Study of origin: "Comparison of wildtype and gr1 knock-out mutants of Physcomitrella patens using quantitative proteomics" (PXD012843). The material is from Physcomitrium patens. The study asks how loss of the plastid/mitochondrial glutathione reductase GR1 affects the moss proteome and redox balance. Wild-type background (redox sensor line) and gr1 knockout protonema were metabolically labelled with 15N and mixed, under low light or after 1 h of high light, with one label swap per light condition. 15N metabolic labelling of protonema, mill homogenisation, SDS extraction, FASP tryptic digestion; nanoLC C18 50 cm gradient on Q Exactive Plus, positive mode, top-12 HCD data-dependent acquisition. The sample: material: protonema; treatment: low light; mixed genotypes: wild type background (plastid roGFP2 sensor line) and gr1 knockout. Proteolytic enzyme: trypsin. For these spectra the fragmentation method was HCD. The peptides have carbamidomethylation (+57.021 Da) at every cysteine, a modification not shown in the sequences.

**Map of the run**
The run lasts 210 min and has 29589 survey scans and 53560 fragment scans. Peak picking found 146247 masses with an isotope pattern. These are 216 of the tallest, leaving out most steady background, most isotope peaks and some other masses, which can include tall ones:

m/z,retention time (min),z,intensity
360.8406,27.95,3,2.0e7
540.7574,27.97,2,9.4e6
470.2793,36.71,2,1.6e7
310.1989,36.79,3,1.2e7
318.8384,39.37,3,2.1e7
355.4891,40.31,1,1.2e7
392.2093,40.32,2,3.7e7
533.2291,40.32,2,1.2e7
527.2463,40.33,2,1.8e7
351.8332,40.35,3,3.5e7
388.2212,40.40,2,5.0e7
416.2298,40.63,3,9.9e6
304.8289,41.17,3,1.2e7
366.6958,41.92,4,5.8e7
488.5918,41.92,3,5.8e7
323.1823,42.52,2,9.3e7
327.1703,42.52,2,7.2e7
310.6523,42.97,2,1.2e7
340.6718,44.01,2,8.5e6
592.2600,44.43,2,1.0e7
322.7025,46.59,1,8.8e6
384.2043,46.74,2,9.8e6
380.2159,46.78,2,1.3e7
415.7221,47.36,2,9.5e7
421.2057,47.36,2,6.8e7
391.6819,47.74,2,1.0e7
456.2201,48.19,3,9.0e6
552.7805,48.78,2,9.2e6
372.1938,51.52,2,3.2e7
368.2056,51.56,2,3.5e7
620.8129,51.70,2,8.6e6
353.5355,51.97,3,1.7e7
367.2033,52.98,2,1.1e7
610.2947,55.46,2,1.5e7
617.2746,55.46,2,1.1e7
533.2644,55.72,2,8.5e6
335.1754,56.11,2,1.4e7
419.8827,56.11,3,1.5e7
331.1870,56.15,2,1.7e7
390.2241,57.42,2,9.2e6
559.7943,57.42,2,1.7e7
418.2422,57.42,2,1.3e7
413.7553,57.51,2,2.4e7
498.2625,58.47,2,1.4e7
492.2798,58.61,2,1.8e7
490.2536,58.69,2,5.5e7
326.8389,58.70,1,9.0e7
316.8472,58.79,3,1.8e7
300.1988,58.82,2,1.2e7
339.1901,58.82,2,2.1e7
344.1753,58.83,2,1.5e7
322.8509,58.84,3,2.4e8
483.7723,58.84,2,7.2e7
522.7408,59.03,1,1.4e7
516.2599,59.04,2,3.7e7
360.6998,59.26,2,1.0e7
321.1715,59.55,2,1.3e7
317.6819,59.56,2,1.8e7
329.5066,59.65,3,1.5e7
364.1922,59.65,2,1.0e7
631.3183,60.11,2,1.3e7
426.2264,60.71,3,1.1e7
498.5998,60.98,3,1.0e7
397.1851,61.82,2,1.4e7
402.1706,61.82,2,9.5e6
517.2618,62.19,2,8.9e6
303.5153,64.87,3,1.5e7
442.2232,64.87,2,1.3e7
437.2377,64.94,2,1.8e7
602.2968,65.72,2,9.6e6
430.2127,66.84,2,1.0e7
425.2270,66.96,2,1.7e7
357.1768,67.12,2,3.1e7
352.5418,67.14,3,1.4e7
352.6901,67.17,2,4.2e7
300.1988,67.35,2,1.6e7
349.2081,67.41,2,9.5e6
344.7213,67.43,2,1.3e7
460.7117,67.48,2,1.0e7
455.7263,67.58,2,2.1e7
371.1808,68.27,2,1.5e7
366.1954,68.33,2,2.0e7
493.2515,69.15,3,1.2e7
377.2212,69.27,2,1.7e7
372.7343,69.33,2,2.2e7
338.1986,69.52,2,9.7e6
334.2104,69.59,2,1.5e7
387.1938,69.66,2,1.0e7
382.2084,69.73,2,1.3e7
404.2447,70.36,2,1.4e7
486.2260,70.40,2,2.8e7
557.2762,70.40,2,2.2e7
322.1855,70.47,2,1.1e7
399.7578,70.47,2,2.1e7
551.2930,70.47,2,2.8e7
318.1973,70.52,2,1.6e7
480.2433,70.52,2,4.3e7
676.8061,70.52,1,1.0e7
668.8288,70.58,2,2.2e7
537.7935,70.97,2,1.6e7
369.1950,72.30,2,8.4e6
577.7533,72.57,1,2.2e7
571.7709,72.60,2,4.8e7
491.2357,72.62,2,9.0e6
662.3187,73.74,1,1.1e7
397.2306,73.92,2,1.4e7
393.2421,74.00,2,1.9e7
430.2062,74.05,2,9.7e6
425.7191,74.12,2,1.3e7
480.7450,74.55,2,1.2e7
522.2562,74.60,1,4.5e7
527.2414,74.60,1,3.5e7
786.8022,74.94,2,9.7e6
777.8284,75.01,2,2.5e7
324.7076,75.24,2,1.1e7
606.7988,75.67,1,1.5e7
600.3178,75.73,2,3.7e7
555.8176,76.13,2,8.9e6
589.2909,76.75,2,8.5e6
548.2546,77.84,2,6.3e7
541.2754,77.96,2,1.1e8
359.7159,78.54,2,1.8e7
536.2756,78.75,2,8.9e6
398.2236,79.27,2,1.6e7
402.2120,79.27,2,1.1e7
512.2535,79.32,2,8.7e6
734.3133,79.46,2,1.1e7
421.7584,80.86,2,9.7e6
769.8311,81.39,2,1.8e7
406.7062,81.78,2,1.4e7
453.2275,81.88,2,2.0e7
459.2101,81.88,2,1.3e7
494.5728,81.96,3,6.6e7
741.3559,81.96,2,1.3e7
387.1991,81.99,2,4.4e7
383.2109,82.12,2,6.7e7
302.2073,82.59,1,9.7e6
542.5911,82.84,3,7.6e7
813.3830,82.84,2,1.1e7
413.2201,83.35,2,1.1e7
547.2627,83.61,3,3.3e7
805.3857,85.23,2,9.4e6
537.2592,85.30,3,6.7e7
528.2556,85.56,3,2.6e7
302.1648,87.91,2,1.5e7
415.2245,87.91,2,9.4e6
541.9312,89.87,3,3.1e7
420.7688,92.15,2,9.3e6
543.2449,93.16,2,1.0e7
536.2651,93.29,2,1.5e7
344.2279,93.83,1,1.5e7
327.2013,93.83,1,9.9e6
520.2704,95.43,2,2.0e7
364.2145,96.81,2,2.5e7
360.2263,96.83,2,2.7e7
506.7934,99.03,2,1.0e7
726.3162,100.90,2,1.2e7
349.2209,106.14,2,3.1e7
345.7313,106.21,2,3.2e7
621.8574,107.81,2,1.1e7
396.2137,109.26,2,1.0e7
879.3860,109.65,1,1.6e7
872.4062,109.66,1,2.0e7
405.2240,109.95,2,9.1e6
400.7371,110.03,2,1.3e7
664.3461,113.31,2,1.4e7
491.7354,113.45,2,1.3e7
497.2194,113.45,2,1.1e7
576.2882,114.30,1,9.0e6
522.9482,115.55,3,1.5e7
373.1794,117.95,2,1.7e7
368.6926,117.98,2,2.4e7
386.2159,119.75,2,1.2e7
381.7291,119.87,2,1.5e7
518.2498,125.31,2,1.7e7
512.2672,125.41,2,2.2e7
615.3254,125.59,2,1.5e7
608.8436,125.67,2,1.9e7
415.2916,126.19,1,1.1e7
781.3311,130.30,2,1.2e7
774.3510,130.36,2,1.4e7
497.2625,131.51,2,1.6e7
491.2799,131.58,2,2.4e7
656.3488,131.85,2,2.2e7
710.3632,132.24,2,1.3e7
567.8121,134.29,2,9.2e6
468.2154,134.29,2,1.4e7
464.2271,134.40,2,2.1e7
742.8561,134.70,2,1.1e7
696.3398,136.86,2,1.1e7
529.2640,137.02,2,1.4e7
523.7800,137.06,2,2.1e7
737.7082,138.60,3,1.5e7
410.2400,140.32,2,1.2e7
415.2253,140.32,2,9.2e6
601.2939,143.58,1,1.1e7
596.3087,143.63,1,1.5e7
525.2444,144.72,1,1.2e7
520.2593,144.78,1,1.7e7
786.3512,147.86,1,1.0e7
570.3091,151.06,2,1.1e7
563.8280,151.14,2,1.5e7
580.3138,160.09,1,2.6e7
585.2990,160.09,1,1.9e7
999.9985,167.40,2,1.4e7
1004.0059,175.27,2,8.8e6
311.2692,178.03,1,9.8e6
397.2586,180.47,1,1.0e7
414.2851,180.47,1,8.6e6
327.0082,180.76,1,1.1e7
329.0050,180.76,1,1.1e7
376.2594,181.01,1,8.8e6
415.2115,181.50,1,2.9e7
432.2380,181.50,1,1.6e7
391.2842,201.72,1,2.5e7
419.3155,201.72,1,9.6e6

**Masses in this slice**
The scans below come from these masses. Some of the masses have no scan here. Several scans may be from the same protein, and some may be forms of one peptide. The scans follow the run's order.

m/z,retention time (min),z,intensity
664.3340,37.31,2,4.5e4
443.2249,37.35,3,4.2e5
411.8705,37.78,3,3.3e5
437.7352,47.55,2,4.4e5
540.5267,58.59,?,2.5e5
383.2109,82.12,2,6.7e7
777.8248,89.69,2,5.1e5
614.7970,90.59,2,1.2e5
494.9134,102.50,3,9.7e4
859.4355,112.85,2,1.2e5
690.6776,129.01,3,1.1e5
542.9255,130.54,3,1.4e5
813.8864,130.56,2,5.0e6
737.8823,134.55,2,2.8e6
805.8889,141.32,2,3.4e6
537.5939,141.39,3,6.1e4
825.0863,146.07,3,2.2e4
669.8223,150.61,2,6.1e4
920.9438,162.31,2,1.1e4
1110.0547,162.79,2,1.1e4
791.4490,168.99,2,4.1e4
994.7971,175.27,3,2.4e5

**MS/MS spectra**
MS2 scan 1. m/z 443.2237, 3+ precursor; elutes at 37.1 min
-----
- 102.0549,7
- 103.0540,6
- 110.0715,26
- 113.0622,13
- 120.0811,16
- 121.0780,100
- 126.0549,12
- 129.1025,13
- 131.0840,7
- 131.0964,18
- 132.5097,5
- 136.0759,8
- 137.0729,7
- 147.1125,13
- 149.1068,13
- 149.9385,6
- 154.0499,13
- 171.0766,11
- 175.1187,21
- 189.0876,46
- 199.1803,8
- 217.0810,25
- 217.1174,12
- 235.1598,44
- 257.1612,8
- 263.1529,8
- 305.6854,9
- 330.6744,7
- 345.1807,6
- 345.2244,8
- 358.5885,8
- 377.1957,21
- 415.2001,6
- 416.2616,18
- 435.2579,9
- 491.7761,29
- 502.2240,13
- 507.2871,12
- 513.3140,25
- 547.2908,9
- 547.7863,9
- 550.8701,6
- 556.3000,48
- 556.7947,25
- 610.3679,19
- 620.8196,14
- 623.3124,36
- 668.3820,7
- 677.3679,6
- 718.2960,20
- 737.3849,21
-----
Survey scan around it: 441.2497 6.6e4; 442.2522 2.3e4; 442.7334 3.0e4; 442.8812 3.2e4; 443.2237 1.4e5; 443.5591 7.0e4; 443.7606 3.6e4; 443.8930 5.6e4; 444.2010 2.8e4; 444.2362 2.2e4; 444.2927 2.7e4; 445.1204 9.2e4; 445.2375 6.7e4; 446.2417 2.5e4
Ranking:
* SEETRDPPAAVR - very strong, 99%
Source protein: LHC-related protein (LOC112291867, A9SHE3)
Marked peaks:
| m/z | ion |
|---|---|
| 102.0549 | imm E |
| 175.1187 | y_1 |
| 189.0876 | a_2 |
| 217.0810 | b_2 |
| 257.1612 | y_5(2+) |
| 305.6854 | y_6(2+) |
| 345.2244 | y_3 |
| 416.2616 | y_4 |
| 491.7761 | y_9(2+) |
| 502.2240 | int(ETRD) |
| 513.3140 | y_5 |
| 547.2908 | y_10-H2O(2+) |
| 547.7863 | y_10-NH3(2+) |
| 556.3000 | y_10(2+) |
| 610.3679 | y_6 |
| 620.8196 | y_11(2+) |
| 718.2960 | b_6 |

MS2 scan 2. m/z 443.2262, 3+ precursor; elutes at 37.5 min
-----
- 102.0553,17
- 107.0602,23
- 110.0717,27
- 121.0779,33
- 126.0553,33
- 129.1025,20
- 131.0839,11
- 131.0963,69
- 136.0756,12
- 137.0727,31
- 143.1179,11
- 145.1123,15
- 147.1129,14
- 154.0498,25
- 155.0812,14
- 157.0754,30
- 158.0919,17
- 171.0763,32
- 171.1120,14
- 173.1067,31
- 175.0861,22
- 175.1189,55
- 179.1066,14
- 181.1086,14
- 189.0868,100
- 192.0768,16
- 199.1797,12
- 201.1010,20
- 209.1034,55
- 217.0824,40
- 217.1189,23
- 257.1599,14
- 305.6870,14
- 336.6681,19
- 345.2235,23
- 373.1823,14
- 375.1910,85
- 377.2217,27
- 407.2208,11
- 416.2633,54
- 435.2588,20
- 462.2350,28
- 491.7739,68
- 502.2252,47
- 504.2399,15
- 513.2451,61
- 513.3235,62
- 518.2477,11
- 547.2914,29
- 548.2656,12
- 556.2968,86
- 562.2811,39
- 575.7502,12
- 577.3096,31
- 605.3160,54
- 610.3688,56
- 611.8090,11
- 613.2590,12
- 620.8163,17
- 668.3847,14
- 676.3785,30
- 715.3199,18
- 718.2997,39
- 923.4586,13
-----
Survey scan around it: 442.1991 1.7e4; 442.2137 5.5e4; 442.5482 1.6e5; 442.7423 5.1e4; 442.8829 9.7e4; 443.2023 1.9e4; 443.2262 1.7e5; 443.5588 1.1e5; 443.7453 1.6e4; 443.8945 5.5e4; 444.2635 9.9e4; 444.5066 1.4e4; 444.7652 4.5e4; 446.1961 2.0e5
The same precursor as scan 1 and at about the same time. Recurring here: scan 1's y_3, y_4, y_5(2+), y_6, y_6(2+), y_9(2+), y_10(2+) and y_11(2+).
Ranking:
* SEETRDPPAAVR - very strong, 99%
Source protein: LHC-related protein (LOC112291867, A9SHE3)
Marked peaks:
| m/z | ion |
|---|---|
| 102.0553 | imm E |
| 158.0919 | y_1-NH3 |
| 175.1189 | y_1 |
| 189.0868 | a_2 |
| 217.0824 | b_2 |
| 257.1599 | y_5(2+) |
| 305.6870 | y_6(2+) |
| 345.2235 | y_3 |
| 373.1823 | int(TRD) |
| 416.2633 | y_4 |
| 491.7739 | y_9(2+) |
| 502.2252 | int(ETRD) |
| 547.2914 | y_10-H2O(2+) |
| 556.2968 | y_10(2+) |
| 610.3688 | y_6 |
| 611.8090 | y_11-H2O(2+) |
| 620.8163 | y_11(2+) |
| 718.2997 | b_6 |

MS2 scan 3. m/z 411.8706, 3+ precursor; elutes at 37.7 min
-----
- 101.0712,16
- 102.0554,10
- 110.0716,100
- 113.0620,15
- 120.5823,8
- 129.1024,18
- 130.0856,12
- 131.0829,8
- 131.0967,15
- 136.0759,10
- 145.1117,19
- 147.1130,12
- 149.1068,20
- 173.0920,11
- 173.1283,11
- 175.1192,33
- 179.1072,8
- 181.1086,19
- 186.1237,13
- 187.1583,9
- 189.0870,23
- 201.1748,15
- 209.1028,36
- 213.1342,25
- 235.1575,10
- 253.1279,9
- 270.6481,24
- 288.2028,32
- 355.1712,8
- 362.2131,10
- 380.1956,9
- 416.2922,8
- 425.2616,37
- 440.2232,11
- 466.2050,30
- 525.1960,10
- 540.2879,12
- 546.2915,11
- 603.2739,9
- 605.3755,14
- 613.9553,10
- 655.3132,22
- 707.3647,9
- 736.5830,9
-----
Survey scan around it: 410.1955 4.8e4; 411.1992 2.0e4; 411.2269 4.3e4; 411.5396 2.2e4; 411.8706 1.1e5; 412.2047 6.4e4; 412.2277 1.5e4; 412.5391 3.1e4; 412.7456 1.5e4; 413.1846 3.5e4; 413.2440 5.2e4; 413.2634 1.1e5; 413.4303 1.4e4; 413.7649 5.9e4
Ranking:
* HAEQLDDHIR - very strong, 99%
Source protein: diaminopimelate decarboxylase (LOC112275933, A0A2K1IJN2)
Marked peaks:
| m/z | ion |
|---|---|
| 101.0712 | imm Q |
| 102.0554 | imm E |
| 110.0716 | imm H |
| 175.1192 | y_1 |
| 181.1086 | a_2 |
| 209.1028 | b_2 |
| 213.1342 | y_3(2+) |
| 270.6481 | y_4(2+) |
| 288.2028 | y_2 |
| 425.2616 | y_3 |
| 440.2232 | y_7-NH3(2+) |
| 466.2050 | b_4 |
| 540.2879 | y_4 |
| 655.3132 | y_5 |

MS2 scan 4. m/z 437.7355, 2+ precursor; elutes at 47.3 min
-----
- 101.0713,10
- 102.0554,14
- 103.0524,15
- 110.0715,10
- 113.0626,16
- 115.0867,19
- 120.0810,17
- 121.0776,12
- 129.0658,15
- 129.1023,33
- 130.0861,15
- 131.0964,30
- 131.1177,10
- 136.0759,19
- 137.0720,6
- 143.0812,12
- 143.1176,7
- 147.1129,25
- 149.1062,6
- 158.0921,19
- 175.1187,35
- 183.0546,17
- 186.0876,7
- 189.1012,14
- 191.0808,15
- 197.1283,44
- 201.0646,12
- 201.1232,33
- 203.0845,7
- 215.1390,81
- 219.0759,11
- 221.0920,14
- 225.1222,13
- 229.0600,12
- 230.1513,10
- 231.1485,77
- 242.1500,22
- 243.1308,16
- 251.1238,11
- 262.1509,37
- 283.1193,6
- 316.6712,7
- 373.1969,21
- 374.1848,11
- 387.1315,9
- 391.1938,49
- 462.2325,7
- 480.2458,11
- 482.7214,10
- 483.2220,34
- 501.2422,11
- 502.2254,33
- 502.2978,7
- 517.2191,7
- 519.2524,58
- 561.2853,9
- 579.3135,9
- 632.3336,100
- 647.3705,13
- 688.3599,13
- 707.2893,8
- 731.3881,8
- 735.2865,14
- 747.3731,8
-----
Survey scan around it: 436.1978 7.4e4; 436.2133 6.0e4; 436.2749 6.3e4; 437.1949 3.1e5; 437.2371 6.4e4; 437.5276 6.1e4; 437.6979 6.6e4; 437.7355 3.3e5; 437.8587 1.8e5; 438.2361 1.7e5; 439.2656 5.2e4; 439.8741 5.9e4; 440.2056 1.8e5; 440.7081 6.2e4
Ranking:
* EILQESR - strong, 85%
Source protein: Histidine kinase/HSP90-like ATPase domain-containing protein (LOC112281433, A0A2K1KLP0)
Marked peaks:
| m/z | ion |
|---|---|
| 101.0713 | imm Q |
| 102.0554 | a_1 |
| 158.0921 | y_1-NH3 |
| 175.1187 | y_1 |
| 215.1390 | a_2 |
| 225.1222 | b_2-H2O |
| 243.1308 | b_2 |
| 251.1238 | y_4-H2O(2+) |
| 262.1509 | y_2 |
| 316.6712 | y_5(2+) |
| 391.1938 | y_3 |
| 501.2422 | y_4-H2O |
| 502.2254 | y_4-NH3 |
| 519.2524 | y_4 |
| 632.3336 | y_5 |

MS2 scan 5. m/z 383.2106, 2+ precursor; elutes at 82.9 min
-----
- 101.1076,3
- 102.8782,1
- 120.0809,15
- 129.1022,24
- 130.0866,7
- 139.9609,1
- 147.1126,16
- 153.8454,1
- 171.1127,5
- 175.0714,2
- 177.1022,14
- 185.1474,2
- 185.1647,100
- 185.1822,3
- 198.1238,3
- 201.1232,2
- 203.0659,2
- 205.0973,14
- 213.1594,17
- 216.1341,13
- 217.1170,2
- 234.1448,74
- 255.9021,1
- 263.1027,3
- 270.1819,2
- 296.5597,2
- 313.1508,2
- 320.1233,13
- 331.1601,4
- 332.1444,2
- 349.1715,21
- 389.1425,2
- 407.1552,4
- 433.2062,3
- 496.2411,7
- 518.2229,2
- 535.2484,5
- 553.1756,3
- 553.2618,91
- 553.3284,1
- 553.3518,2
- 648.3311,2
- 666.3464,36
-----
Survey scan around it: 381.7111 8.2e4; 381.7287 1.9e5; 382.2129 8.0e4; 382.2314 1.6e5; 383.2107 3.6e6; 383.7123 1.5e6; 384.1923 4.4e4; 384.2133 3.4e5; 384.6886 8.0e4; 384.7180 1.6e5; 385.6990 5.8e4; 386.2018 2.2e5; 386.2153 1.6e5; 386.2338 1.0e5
Ranking:
* VLGFDSK - very strong, 99%
Source protein: Ribulose bisphosphate carboxylase small subunit, chloroplastic (LOC112290816, A0A2K1JM50)
Marked peaks:
| m/z | ion |
|---|---|
| 101.1076 | imm K |
| 120.0809 | imm F |
| 129.1022 | y_1-H2O |
| 130.0866 | y_1-NH3 |
| 147.1126 | y_1 |
| 171.1127 | int(LG) |
| 175.0714 | int(DS-CO) |
| 177.1022 | int(GF-CO) |
| 185.1647 | a_2 |
| 203.0659 | int(DS) |
| 205.0973 | int(GF) |
| 213.1594 | b_2 |
| 216.1341 | y_2-H2O |
| 217.1170 | y_2-NH3 |
| 234.1448 | y_2 |
| 263.1027 | int(FD) |
| 270.1819 | b_3 |
| 320.1233 | int(GFD) |
| 331.1601 | y_3-H2O |
| 332.1444 | y_3-NH3 |
| 349.1715 | y_3 |
| 407.1552 | int(GFDS) |
| 433.2062 | int(LGFD) |
| 496.2411 | y_4 |
| 535.2484 | y_5-H2O |
| 553.2618 | y_5 |
| 648.3311 | y_6-H2O |
| 666.3464 | y_6 |

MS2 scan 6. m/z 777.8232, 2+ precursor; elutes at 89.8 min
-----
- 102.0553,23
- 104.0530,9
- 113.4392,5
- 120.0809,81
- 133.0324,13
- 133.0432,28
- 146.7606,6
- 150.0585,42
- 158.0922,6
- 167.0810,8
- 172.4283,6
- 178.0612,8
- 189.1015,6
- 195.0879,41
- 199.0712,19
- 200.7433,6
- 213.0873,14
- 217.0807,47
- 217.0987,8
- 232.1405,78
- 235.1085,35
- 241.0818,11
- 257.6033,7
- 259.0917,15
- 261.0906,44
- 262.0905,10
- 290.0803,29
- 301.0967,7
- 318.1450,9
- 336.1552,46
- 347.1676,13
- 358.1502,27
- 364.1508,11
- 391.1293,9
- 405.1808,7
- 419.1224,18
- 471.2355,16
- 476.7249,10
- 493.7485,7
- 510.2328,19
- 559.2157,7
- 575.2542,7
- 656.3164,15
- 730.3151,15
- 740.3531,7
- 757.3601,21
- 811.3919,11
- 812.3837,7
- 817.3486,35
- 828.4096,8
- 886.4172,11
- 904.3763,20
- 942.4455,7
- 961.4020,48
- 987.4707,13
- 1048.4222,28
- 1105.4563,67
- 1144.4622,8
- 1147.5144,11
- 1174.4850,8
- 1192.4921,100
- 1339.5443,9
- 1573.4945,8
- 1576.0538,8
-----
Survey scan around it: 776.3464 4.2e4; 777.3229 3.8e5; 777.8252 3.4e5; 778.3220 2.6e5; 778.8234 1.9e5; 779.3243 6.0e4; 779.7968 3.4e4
Ranking:
* TNFSGSGSSGYYDGR - very strong, 99%
Source protein: Ribulose bisphosphate carboxylase small subunit, chloroplastic (LOC112290816, A0A2K1JM50)
Marked peaks:
| m/z | ion |
|---|---|
| 120.0809 | imm F |
| 158.0922 | y_1-NH3 |
| 199.0712 | b_2-NH3 |
| 217.0987 | int(FS-H2O) |
| 232.1405 | y_2 |
| 235.1085 | int(FS) |
| 347.1676 | y_3 |
| 510.2328 | y_4 |
| 730.3151 | y_6 |
| 817.3486 | y_7 |
| 904.3763 | y_8 |
| 961.4020 | y_9 |
| 1105.4563 | y_11 |
| 1174.4850 | y_12-H2O |
| 1192.4921 | y_12 |
| 1339.5443 | y_13 |

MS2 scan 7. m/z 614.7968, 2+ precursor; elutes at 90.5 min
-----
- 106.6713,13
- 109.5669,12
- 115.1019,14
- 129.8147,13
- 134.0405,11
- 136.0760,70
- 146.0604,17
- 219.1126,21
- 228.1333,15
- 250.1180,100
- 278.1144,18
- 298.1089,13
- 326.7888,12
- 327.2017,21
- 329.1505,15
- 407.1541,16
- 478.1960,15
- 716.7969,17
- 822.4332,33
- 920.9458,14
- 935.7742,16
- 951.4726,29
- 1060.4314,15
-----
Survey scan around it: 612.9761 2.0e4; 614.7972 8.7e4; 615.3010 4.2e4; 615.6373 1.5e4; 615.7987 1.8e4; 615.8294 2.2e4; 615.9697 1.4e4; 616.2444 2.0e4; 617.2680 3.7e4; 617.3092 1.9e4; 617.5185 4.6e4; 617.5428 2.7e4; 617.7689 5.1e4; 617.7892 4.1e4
Ranking:
* NYEAYQEALK - strong, 90%
Source protein: diaminopimelate decarboxylase (LOC112275933, A0A2K1IJN2)
Marked peaks:
| m/z | ion |
|---|---|
| 136.0760 | imm Y |
| 250.1180 | a_2 |
| 278.1144 | b_2 |
| 407.1541 | b_3 |
| 478.1960 | b_4 |
| 822.4332 | y_7 |
| 951.4726 | y_8 |

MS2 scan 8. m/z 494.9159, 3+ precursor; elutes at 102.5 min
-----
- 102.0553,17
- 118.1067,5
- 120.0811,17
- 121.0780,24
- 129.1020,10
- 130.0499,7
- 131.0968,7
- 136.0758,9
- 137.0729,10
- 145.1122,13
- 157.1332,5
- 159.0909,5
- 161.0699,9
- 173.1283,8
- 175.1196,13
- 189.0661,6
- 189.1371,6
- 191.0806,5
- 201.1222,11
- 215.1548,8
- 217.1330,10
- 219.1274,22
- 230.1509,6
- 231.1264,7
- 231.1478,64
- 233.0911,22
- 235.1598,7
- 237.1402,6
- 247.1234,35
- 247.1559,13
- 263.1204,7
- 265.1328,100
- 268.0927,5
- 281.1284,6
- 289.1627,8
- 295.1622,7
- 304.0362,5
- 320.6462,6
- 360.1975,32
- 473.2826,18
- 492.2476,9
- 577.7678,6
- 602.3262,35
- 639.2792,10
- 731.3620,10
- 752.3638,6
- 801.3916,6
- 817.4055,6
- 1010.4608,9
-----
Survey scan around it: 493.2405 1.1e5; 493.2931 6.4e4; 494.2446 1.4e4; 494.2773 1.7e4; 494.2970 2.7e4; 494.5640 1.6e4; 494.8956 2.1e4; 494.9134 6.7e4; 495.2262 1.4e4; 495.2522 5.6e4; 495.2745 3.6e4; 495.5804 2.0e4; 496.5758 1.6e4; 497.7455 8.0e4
Ranking:
* KTFDM(ox)IEEIANR - very strong, 99%
Source protein: Histidine kinase/HSP90-like ATPase domain-containing protein (LOC112281433, A0A2K1KLP0)
Marked peaks:
| m/z | ion |
|---|---|
| 102.0553 | imm E |
| 120.0811 | imm F |
| 175.1196 | y_1 |
| 230.1509 | b_2 |
| 289.1627 | y_2 |
| 360.1975 | y_3 |
| 473.2826 | y_4 |
| 492.2476 | b_4 |
| 602.3262 | y_5 |
| 639.2792 | b_5 |
| 731.3620 | y_6 |
| 752.3638 | b_6 |
| 817.4055 | b_7-CH4SO |
| 1010.4608 | b_8 |

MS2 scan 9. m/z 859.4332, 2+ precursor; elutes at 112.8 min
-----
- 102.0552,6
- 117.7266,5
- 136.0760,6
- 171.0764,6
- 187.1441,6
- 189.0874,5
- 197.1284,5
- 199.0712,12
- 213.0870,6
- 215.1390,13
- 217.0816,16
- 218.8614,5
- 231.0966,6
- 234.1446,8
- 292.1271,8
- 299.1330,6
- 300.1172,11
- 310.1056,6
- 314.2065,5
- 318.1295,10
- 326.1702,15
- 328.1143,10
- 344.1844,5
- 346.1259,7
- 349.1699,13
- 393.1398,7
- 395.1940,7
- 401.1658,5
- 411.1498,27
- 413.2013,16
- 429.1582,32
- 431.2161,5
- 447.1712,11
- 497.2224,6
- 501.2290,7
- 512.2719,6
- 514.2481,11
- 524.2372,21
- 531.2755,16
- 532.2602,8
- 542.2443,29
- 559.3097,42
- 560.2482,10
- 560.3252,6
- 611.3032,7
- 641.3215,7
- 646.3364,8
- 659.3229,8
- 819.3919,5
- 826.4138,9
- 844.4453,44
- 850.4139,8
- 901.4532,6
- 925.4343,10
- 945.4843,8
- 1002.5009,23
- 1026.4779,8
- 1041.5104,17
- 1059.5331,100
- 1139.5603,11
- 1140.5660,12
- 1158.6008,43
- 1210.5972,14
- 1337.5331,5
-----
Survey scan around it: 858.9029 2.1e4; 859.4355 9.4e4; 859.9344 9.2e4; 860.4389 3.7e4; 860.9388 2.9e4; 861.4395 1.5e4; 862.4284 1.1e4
Ranking:
* ESETLVGGTPTSPIDSK - very strong, 99%
Source protein: LHC-related protein (LOC112291867, A9SHE3)
Marked peaks:
| m/z | ion |
|---|---|
| 102.0552 | a_1 |
| 187.1441 | int(TL-CO) |
| 189.0874 | a_2 |
| 197.1284 | int(TL-H2O) |
| 199.0712 | b_2-H2O |
| 213.0870 | int(ET-H2O) |
| 215.1390 | int(TL) |
| 217.0816 | b_2 |
| 231.0966 | int(ET) |
| 234.1446 | y_2 |
| 314.2065 | int(TLV) |
| 318.1295 | a_3 |
| 326.1702 | int(PID) |
| 328.1143 | b_3-H2O |
| 346.1259 | b_3 |
| 349.1699 | y_3 |
| 413.2013 | int(SPID) |
| 429.1582 | b_4-H2O |
| 431.2161 | int(SETL) |
| 447.1712 | b_4 |
| 532.2602 | a_5 |
| 542.2443 | b_5-H2O |
| 559.3097 | y_5 |
| 560.2482 | b_5 |
| 611.3032 | int(PTSPID) |
| 641.3215 | b_6-H2O |
| 646.3364 | y_6 |
| 659.3229 | b_6 |
| 844.4453 | y_8 |
| 850.4139 | precursor-H2O(2+) |
| 945.4843 | y_9 |
| 1002.5009 | y_10 |
| 1041.5104 | y_11-H2O |
| 1059.5331 | y_11 |
| 1158.6008 | y_12 |

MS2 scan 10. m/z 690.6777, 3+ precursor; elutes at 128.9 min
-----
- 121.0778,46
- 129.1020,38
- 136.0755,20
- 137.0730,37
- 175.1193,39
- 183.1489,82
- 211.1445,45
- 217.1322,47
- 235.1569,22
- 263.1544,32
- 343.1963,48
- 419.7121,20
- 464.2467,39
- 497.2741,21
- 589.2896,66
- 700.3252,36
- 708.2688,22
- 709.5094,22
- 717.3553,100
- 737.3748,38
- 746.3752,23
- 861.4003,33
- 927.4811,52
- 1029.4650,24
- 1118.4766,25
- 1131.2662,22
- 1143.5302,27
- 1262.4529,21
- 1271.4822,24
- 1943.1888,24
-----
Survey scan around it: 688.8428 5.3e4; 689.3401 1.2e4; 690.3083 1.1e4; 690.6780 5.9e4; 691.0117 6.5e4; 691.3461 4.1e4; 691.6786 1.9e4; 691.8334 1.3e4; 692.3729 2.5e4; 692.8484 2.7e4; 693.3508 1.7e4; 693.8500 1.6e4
Ranking:
* LDKPYEDPANPIQGLEDR - strong, 90%
Source protein: glucose-6-phosphate 1-epimerase (LOC112279058, A9RQG4)
Marked peaks:
| m/z | ion |
|---|---|
| 136.0755 | imm Y |
| 175.1193 | y_1 |
| 464.2467 | y_8(2+) |
| 589.2896 | y_5 |
| 700.3252 | y_6-NH3 |
| 717.3553 | y_6 |
| 746.3752 | b_6 |
| 861.4003 | b_7 |
| 927.4811 | y_8 |
| 1143.5302 | b_10 |

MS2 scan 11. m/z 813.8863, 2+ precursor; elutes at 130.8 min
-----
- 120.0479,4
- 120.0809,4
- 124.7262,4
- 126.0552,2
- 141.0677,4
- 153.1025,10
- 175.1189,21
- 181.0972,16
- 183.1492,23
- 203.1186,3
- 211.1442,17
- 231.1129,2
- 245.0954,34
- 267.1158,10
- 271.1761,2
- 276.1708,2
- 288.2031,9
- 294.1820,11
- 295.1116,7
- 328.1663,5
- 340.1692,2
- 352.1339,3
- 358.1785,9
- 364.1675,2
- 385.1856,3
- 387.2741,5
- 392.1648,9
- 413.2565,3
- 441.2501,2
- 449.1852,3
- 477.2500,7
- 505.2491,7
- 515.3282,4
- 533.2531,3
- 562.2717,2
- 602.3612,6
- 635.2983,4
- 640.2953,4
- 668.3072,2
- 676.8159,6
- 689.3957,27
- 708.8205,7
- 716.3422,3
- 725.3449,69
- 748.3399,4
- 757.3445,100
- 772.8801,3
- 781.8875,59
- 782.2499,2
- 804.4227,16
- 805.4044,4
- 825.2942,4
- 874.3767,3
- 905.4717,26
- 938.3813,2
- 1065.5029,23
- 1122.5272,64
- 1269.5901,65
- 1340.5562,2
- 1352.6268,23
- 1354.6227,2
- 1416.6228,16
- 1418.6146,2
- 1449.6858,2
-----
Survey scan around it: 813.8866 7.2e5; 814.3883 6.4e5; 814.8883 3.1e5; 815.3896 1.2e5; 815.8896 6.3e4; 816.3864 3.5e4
Ranking:
* LPM(ox)FGCTDSSQVLR - very strong, 99%
Source protein: Ribulose bisphosphate carboxylase small subunit, chloroplastic (LOC112290816, A0A2K1JM50)
Marked peaks:
| m/z | ion |
|---|---|
| 120.0809 | imm F |
| 175.1189 | y_1 |
| 183.1492 | a_2 |
| 211.1442 | b_2 |
| 245.0954 | int(PM(ox)) |
| 267.1158 | int(M(ox)F-CO) |
| 271.1761 | y_2-NH3 |
| 288.2031 | y_2 |
| 294.1820 | b_3-CH4SO |
| 295.1116 | int(M(ox)F) |
| 340.1692 | b_3-H2O |
| 352.1339 | int(M(ox)FG) |
| 358.1785 | b_3 |
| 387.2741 | y_3 |
| 392.1648 | int(PM(ox)F) |
| 441.2501 | b_4-CH4SO |
| 449.1852 | int(PM(ox)FG) |
| 505.2491 | b_4 |
| 515.3282 | y_4 |
| 533.2531 | y_9(2+) |
| 562.2717 | b_5 |
| 602.3612 | y_5 |
| 635.2983 | y_11(2+) |
| 676.8159 | y_12-CH4SO(2+) |
| 689.3957 | y_6 |
| 708.8205 | y_12(2+) |
| 725.3449 | y_13-CH4SO(2+) |
| 748.3399 | y_13-H2O(2+) |
| 757.3445 | y_13(2+) |
| 781.8875 | precursor-CH4SO(2+) |
| 804.4227 | y_7 |
| 874.3767 | b_8-CH4SO |
| 905.4717 | y_8 |
| 938.3813 | b_8 |
| 1065.5029 | y_9 |
| 1122.5272 | y_10 |
| 1269.5901 | y_11 |
| 1352.6268 | y_12-CH4SO |
| 1416.6228 | y_12 |
| 1449.6858 | y_13-CH4SO |

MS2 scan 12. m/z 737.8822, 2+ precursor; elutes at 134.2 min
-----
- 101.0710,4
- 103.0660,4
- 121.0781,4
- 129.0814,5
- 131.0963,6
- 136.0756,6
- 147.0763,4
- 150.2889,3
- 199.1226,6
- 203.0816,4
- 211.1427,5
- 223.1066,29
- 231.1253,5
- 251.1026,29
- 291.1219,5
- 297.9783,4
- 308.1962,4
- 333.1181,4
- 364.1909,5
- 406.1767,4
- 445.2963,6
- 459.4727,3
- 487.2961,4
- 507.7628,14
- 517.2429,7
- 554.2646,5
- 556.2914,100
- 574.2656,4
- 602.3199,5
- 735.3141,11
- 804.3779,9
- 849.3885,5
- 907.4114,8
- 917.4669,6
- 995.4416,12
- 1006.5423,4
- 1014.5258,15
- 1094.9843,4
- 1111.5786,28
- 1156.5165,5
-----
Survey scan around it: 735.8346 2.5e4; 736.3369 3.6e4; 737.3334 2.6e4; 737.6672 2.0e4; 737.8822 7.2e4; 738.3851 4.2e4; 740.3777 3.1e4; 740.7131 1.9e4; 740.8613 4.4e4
Ranking:
* SYLPPLSDDQIAR - very strong, 99%
Source protein: Ribulose bisphosphate carboxylase small subunit, chloroplastic (LOC112290816, A0A2K1JM50)
Marked peaks:
| m/z | ion |
|---|---|
| 101.0710 | imm Q |
| 136.0756 | imm Y |
| 211.1427 | int(LP) |
| 223.1066 | a_2 |
| 251.1026 | b_2 |
| 308.1962 | int(LPP) |
| 364.1909 | b_3 |
| 487.2961 | y_4 |
| 507.7628 | y_9(2+) |
| 556.2914 | y_10(2+) |
| 602.3199 | y_5 |
| 804.3779 | y_7 |
| 917.4669 | y_8 |
| 1014.5258 | y_9 |
| 1111.5786 | y_10 |

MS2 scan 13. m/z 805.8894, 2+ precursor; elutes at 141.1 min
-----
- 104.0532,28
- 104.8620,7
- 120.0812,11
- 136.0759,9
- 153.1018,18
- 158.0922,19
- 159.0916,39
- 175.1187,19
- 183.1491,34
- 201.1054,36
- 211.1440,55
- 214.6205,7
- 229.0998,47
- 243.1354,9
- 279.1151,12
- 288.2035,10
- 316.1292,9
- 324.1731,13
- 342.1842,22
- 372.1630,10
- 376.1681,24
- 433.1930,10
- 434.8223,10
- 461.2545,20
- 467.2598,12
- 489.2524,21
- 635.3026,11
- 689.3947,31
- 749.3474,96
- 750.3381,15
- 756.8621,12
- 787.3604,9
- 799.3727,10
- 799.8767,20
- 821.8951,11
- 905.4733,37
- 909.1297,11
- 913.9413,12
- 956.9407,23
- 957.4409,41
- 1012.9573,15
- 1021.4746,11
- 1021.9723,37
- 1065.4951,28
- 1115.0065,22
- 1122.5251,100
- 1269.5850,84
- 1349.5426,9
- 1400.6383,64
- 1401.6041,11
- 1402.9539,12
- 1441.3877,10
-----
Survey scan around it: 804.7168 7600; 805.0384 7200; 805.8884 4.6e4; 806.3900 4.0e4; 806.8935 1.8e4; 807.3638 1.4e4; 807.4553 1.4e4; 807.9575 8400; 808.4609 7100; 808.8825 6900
Against scan 11, this peptide measures about 15.99 Da lighter. The peaks in common include scan 11's y_1, y_2, y_6, y_8, y_9, y_10, y_11 and y_11(2+). Shifted by that mass, divided by the ion's charge: that scan's b_3 to 342.1842, b_4 to 489.2524, y_12 to 1400.6383, y_13(2+) to 749.3474.
Ranking:
* LPMFGCTDSSQVLR - very strong, 99%
Source protein: Ribulose bisphosphate carboxylase small subunit, chloroplastic (LOC112290816, A0A2K1JM50)
Marked peaks:
| m/z | ion |
|---|---|
| 104.0532 | imm M |
| 120.0812 | imm F |
| 158.0922 | y_1-NH3 |
| 175.1187 | y_1 |
| 183.1491 | a_2 |
| 201.1054 | int(PM-CO) |
| 211.1440 | b_2 |
| 229.0998 | int(PM) |
| 279.1151 | int(MF) |
| 288.2035 | y_2 |
| 324.1731 | b_3-H2O |
| 342.1842 | b_3 |
| 376.1681 | int(PMF) |
| 433.1930 | int(PMFG) |
| 489.2524 | b_4 |
| 635.3026 | y_11(2+) |
| 689.3947 | y_6 |
| 749.3474 | y_13(2+) |
| 905.4733 | y_8 |
| 1065.4951 | y_9 |
| 1122.5251 | y_10 |
| 1269.5850 | y_11 |
| 1400.6383 | y_12 |

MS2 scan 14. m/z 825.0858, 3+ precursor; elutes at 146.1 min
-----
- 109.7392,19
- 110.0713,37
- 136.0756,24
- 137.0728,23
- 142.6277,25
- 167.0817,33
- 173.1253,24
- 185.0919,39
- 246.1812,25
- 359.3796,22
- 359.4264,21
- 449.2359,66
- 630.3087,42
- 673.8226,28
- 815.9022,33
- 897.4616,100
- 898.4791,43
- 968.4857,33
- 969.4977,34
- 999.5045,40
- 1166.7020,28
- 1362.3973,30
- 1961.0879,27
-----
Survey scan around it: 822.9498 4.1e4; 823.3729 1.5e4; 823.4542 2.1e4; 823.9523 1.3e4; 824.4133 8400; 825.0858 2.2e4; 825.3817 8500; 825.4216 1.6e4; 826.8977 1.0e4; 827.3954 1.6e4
Ranking:
* PSLYGAYQHIEFVAPPAEGAEVK - weak, 60%
Source protein: diaminopimelate decarboxylase (LOC112275933, A0A2K1IJN2), if the peptide is right
Marked peaks:
| m/z | ion |
|---|---|
| 110.0713 | imm H |
| 136.0756 | imm Y |
| 167.0817 | b_2-H2O |
| 185.0919 | b_2 |
| 246.1812 | y_2 |
| 449.2359 | y_9(2+) |
| 630.3087 | b_11(2+) |
| 897.4616 | y_9 |
| 968.4857 | y_10 |
| 969.4977 | y_18-H2O(2+) |

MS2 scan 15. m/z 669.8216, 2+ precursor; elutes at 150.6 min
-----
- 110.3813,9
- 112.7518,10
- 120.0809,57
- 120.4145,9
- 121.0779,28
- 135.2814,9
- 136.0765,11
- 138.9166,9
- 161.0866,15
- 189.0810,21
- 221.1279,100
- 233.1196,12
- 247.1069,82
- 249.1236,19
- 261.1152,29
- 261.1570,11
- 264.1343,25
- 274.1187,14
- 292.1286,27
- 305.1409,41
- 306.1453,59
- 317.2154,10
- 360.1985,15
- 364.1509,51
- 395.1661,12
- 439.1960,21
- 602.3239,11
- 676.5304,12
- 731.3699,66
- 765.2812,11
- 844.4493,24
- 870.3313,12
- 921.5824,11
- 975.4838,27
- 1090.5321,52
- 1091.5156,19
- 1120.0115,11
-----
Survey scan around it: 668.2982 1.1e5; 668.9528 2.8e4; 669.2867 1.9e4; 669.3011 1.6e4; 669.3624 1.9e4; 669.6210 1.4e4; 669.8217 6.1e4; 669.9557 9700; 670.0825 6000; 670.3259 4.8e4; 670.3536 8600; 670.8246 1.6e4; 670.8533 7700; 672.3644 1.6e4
Relative to scan 8, the neutral mass is about 144.10 Da lighter. The peaks in common include that scan's y_3, y_5 and y_6.
Ranking:
* TFDMIEEIANR - very strong, 99%
Source protein: Histidine kinase/HSP90-like ATPase domain-containing protein (LOC112281433, A0A2K1KLP0)
Marked peaks:
| m/z | ion |
|---|---|
| 120.0809 | imm F |
| 221.1279 | a_2 |
| 249.1236 | b_2 |
| 360.1985 | y_3 |
| 364.1509 | b_3 |
| 602.3239 | y_5 |
| 731.3699 | y_6 |
| 844.4493 | y_7 |
| 975.4838 | y_8 |
| 1090.5321 | y_9 |

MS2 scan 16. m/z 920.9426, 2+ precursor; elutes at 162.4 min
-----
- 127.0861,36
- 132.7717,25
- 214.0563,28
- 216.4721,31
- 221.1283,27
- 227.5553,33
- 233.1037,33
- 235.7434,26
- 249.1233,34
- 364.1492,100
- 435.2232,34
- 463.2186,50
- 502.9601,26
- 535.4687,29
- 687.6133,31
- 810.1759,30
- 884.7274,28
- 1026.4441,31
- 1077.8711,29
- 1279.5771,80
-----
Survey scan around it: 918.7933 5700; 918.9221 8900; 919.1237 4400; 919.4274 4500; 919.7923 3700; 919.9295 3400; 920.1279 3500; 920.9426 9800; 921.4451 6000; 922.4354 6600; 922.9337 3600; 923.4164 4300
Ranking:
* TFDVVGPVCESADFLGK - strong, 90%
Source protein: diaminopimelate decarboxylase (LOC112275933, A0A2K1IJN2)
Marked peaks:
| m/z | ion |
|---|---|
| 221.1283 | a_2 |
| 249.1233 | b_2 |
| 364.1492 | b_3 |
| 435.2232 | a_4 |
| 463.2186 | b_4 |
| 1026.4441 | y_9 |
| 1279.5771 | y_12 |

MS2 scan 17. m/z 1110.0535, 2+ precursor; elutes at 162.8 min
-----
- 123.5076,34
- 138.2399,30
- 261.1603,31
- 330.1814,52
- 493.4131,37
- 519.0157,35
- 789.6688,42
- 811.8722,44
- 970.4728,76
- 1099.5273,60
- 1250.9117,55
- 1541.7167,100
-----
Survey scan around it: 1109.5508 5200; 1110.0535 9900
Ranking:
* FLSVTEPTLMEPNPNMEIR as its M+1 isotope - weak, 60%
Source protein: Histidine kinase/HSP90-like ATPase domain-containing protein (LOC112281433, A0A2K1KLP0), if the peptide is right
Marked peaks:
| m/z | ion |
|---|---|
| 261.1603 | b_2 |
| 330.1814 | b_3-H2O |
| 970.4728 | y_8 |
| 1099.5273 | y_9 |
| 1541.7167 | y_13 |

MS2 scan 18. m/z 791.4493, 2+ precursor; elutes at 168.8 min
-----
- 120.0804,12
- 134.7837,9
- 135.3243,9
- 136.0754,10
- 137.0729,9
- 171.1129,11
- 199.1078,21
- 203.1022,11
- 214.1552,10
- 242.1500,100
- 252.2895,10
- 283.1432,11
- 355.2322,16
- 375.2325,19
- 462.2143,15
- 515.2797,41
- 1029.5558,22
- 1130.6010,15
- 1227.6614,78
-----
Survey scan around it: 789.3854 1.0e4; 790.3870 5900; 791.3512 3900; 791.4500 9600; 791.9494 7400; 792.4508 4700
Ranking:
* GAILPTPTDLIDTVR - strong, 90%
Source protein: diaminopimelate decarboxylase (LOC112275933, A0A2K1IJN2)
Marked peaks:
| m/z | ion |
|---|---|
| 171.1129 | int(PT-CO) |
| 199.1078 | int(PT) |
| 214.1552 | a_3 |
| 242.1500 | b_3 |
| 355.2322 | b_4 |
| 375.2325 | y_3 |
| 515.2797 | y_9(2+) |
| 1029.5558 | y_9 |
| 1130.6010 | y_10 |
| 1227.6614 | y_11 |

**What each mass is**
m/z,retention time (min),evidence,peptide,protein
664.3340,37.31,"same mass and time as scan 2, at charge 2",SEETRDPPAAVR,LHC-related protein (A9SHE3)
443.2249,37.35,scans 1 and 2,SEETRDPPAAVR,LHC-related protein (A9SHE3)
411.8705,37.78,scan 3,HAEQLDDHIR,diaminopimelate decarboxylase (A0A2K1IJN2)
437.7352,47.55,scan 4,EILQESR,Histidine kinase/HSP90-like ATPase domain-containing protein (A0A2K1KLP0)
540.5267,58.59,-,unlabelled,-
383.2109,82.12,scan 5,VLGFDSK,"Ribulose bisphosphate carboxylase small subunit, chloroplastic (A0A2K1JM50)"
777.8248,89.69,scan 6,TNFSGSGSSGYYDGR,"Ribulose bisphosphate carboxylase small subunit, chloroplastic (A0A2K1JM50)"
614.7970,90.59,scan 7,NYEAYQEALK,diaminopimelate decarboxylase (A0A2K1IJN2)
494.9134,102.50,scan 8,KTFDM(ox)IEEIANR,Histidine kinase/HSP90-like ATPase domain-containing protein (A0A2K1KLP0)
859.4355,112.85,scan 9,ESETLVGGTPTSPIDSK,LHC-related protein (A9SHE3)
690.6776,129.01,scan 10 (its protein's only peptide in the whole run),LDKPYEDPANPIQGLEDR,glucose-6-phosphate 1-epimerase (A9RQG4) (rests on one peptide)
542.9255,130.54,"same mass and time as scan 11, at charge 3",LPM(ox)FGCTDSSQVLR,"Ribulose bisphosphate carboxylase small subunit, chloroplastic (A0A2K1JM50)"
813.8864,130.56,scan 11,LPM(ox)FGCTDSSQVLR,"Ribulose bisphosphate carboxylase small subunit, chloroplastic (A0A2K1JM50)"
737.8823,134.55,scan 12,SYLPPLSDDQIAR,"Ribulose bisphosphate carboxylase small subunit, chloroplastic (A0A2K1JM50)"
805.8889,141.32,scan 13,LPMFGCTDSSQVLR,"Ribulose bisphosphate carboxylase small subunit, chloroplastic (A0A2K1JM50)"
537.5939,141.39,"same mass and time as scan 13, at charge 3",LPMFGCTDSSQVLR,"Ribulose bisphosphate carboxylase small subunit, chloroplastic (A0A2K1JM50)"
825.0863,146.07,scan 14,PSLYGAYQHIEFVAPPAEGAEVK (uncertain),"diaminopimelate decarboxylase (A0A2K1IJN2), if the peptide is right"
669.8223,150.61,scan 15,TFDMIEEIANR,Histidine kinase/HSP90-like ATPase domain-containing protein (A0A2K1KLP0)
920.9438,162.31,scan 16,TFDVVGPVCESADFLGK,diaminopimelate decarboxylase (A0A2K1IJN2)
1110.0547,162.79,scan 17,FLSVTEPTLMEPNPNMEIR as its M+1 isotope (uncertain),"Histidine kinase/HSP90-like ATPase domain-containing protein (A0A2K1KLP0), if the peptide is right"
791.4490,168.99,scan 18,GAILPTPTDLIDTVR,diaminopimelate decarboxylase (A0A2K1IJN2)
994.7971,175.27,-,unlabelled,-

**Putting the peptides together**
- Scans 1, 2 and 9: 2 peptides of LHC-related protein (LOC112291867, A9SHE3). These scans cover residues 155-183 of its 385 residues.
- Scans 3, 7, 16 and 18: 4 peptides of diaminopimelate decarboxylase (LOC112275933, A0A2K1IJN2). These scans cover residues 134-143, 343-357, 433-449 and 501-510 of its 515 residues. Scan 14 may belong here too.
- Scans 4, 8 and 15: 3 peptides of Histidine kinase/HSP90-like ATPase domain-containing protein (LOC112281433, A0A2K1KLP0). These scans cover residues 463-469 and 481-492 of its 804 residues. Scan 17 may belong here too.
- Scans 5, 6, 11, 12 and 13: 4 peptides of Ribulose bisphosphate carboxylase small subunit, chloroplastic (LOC112290816, A0A2K1JM50). These scans cover residues 158-170, 195-209, 216-229 and 245-251 of its 265 residues.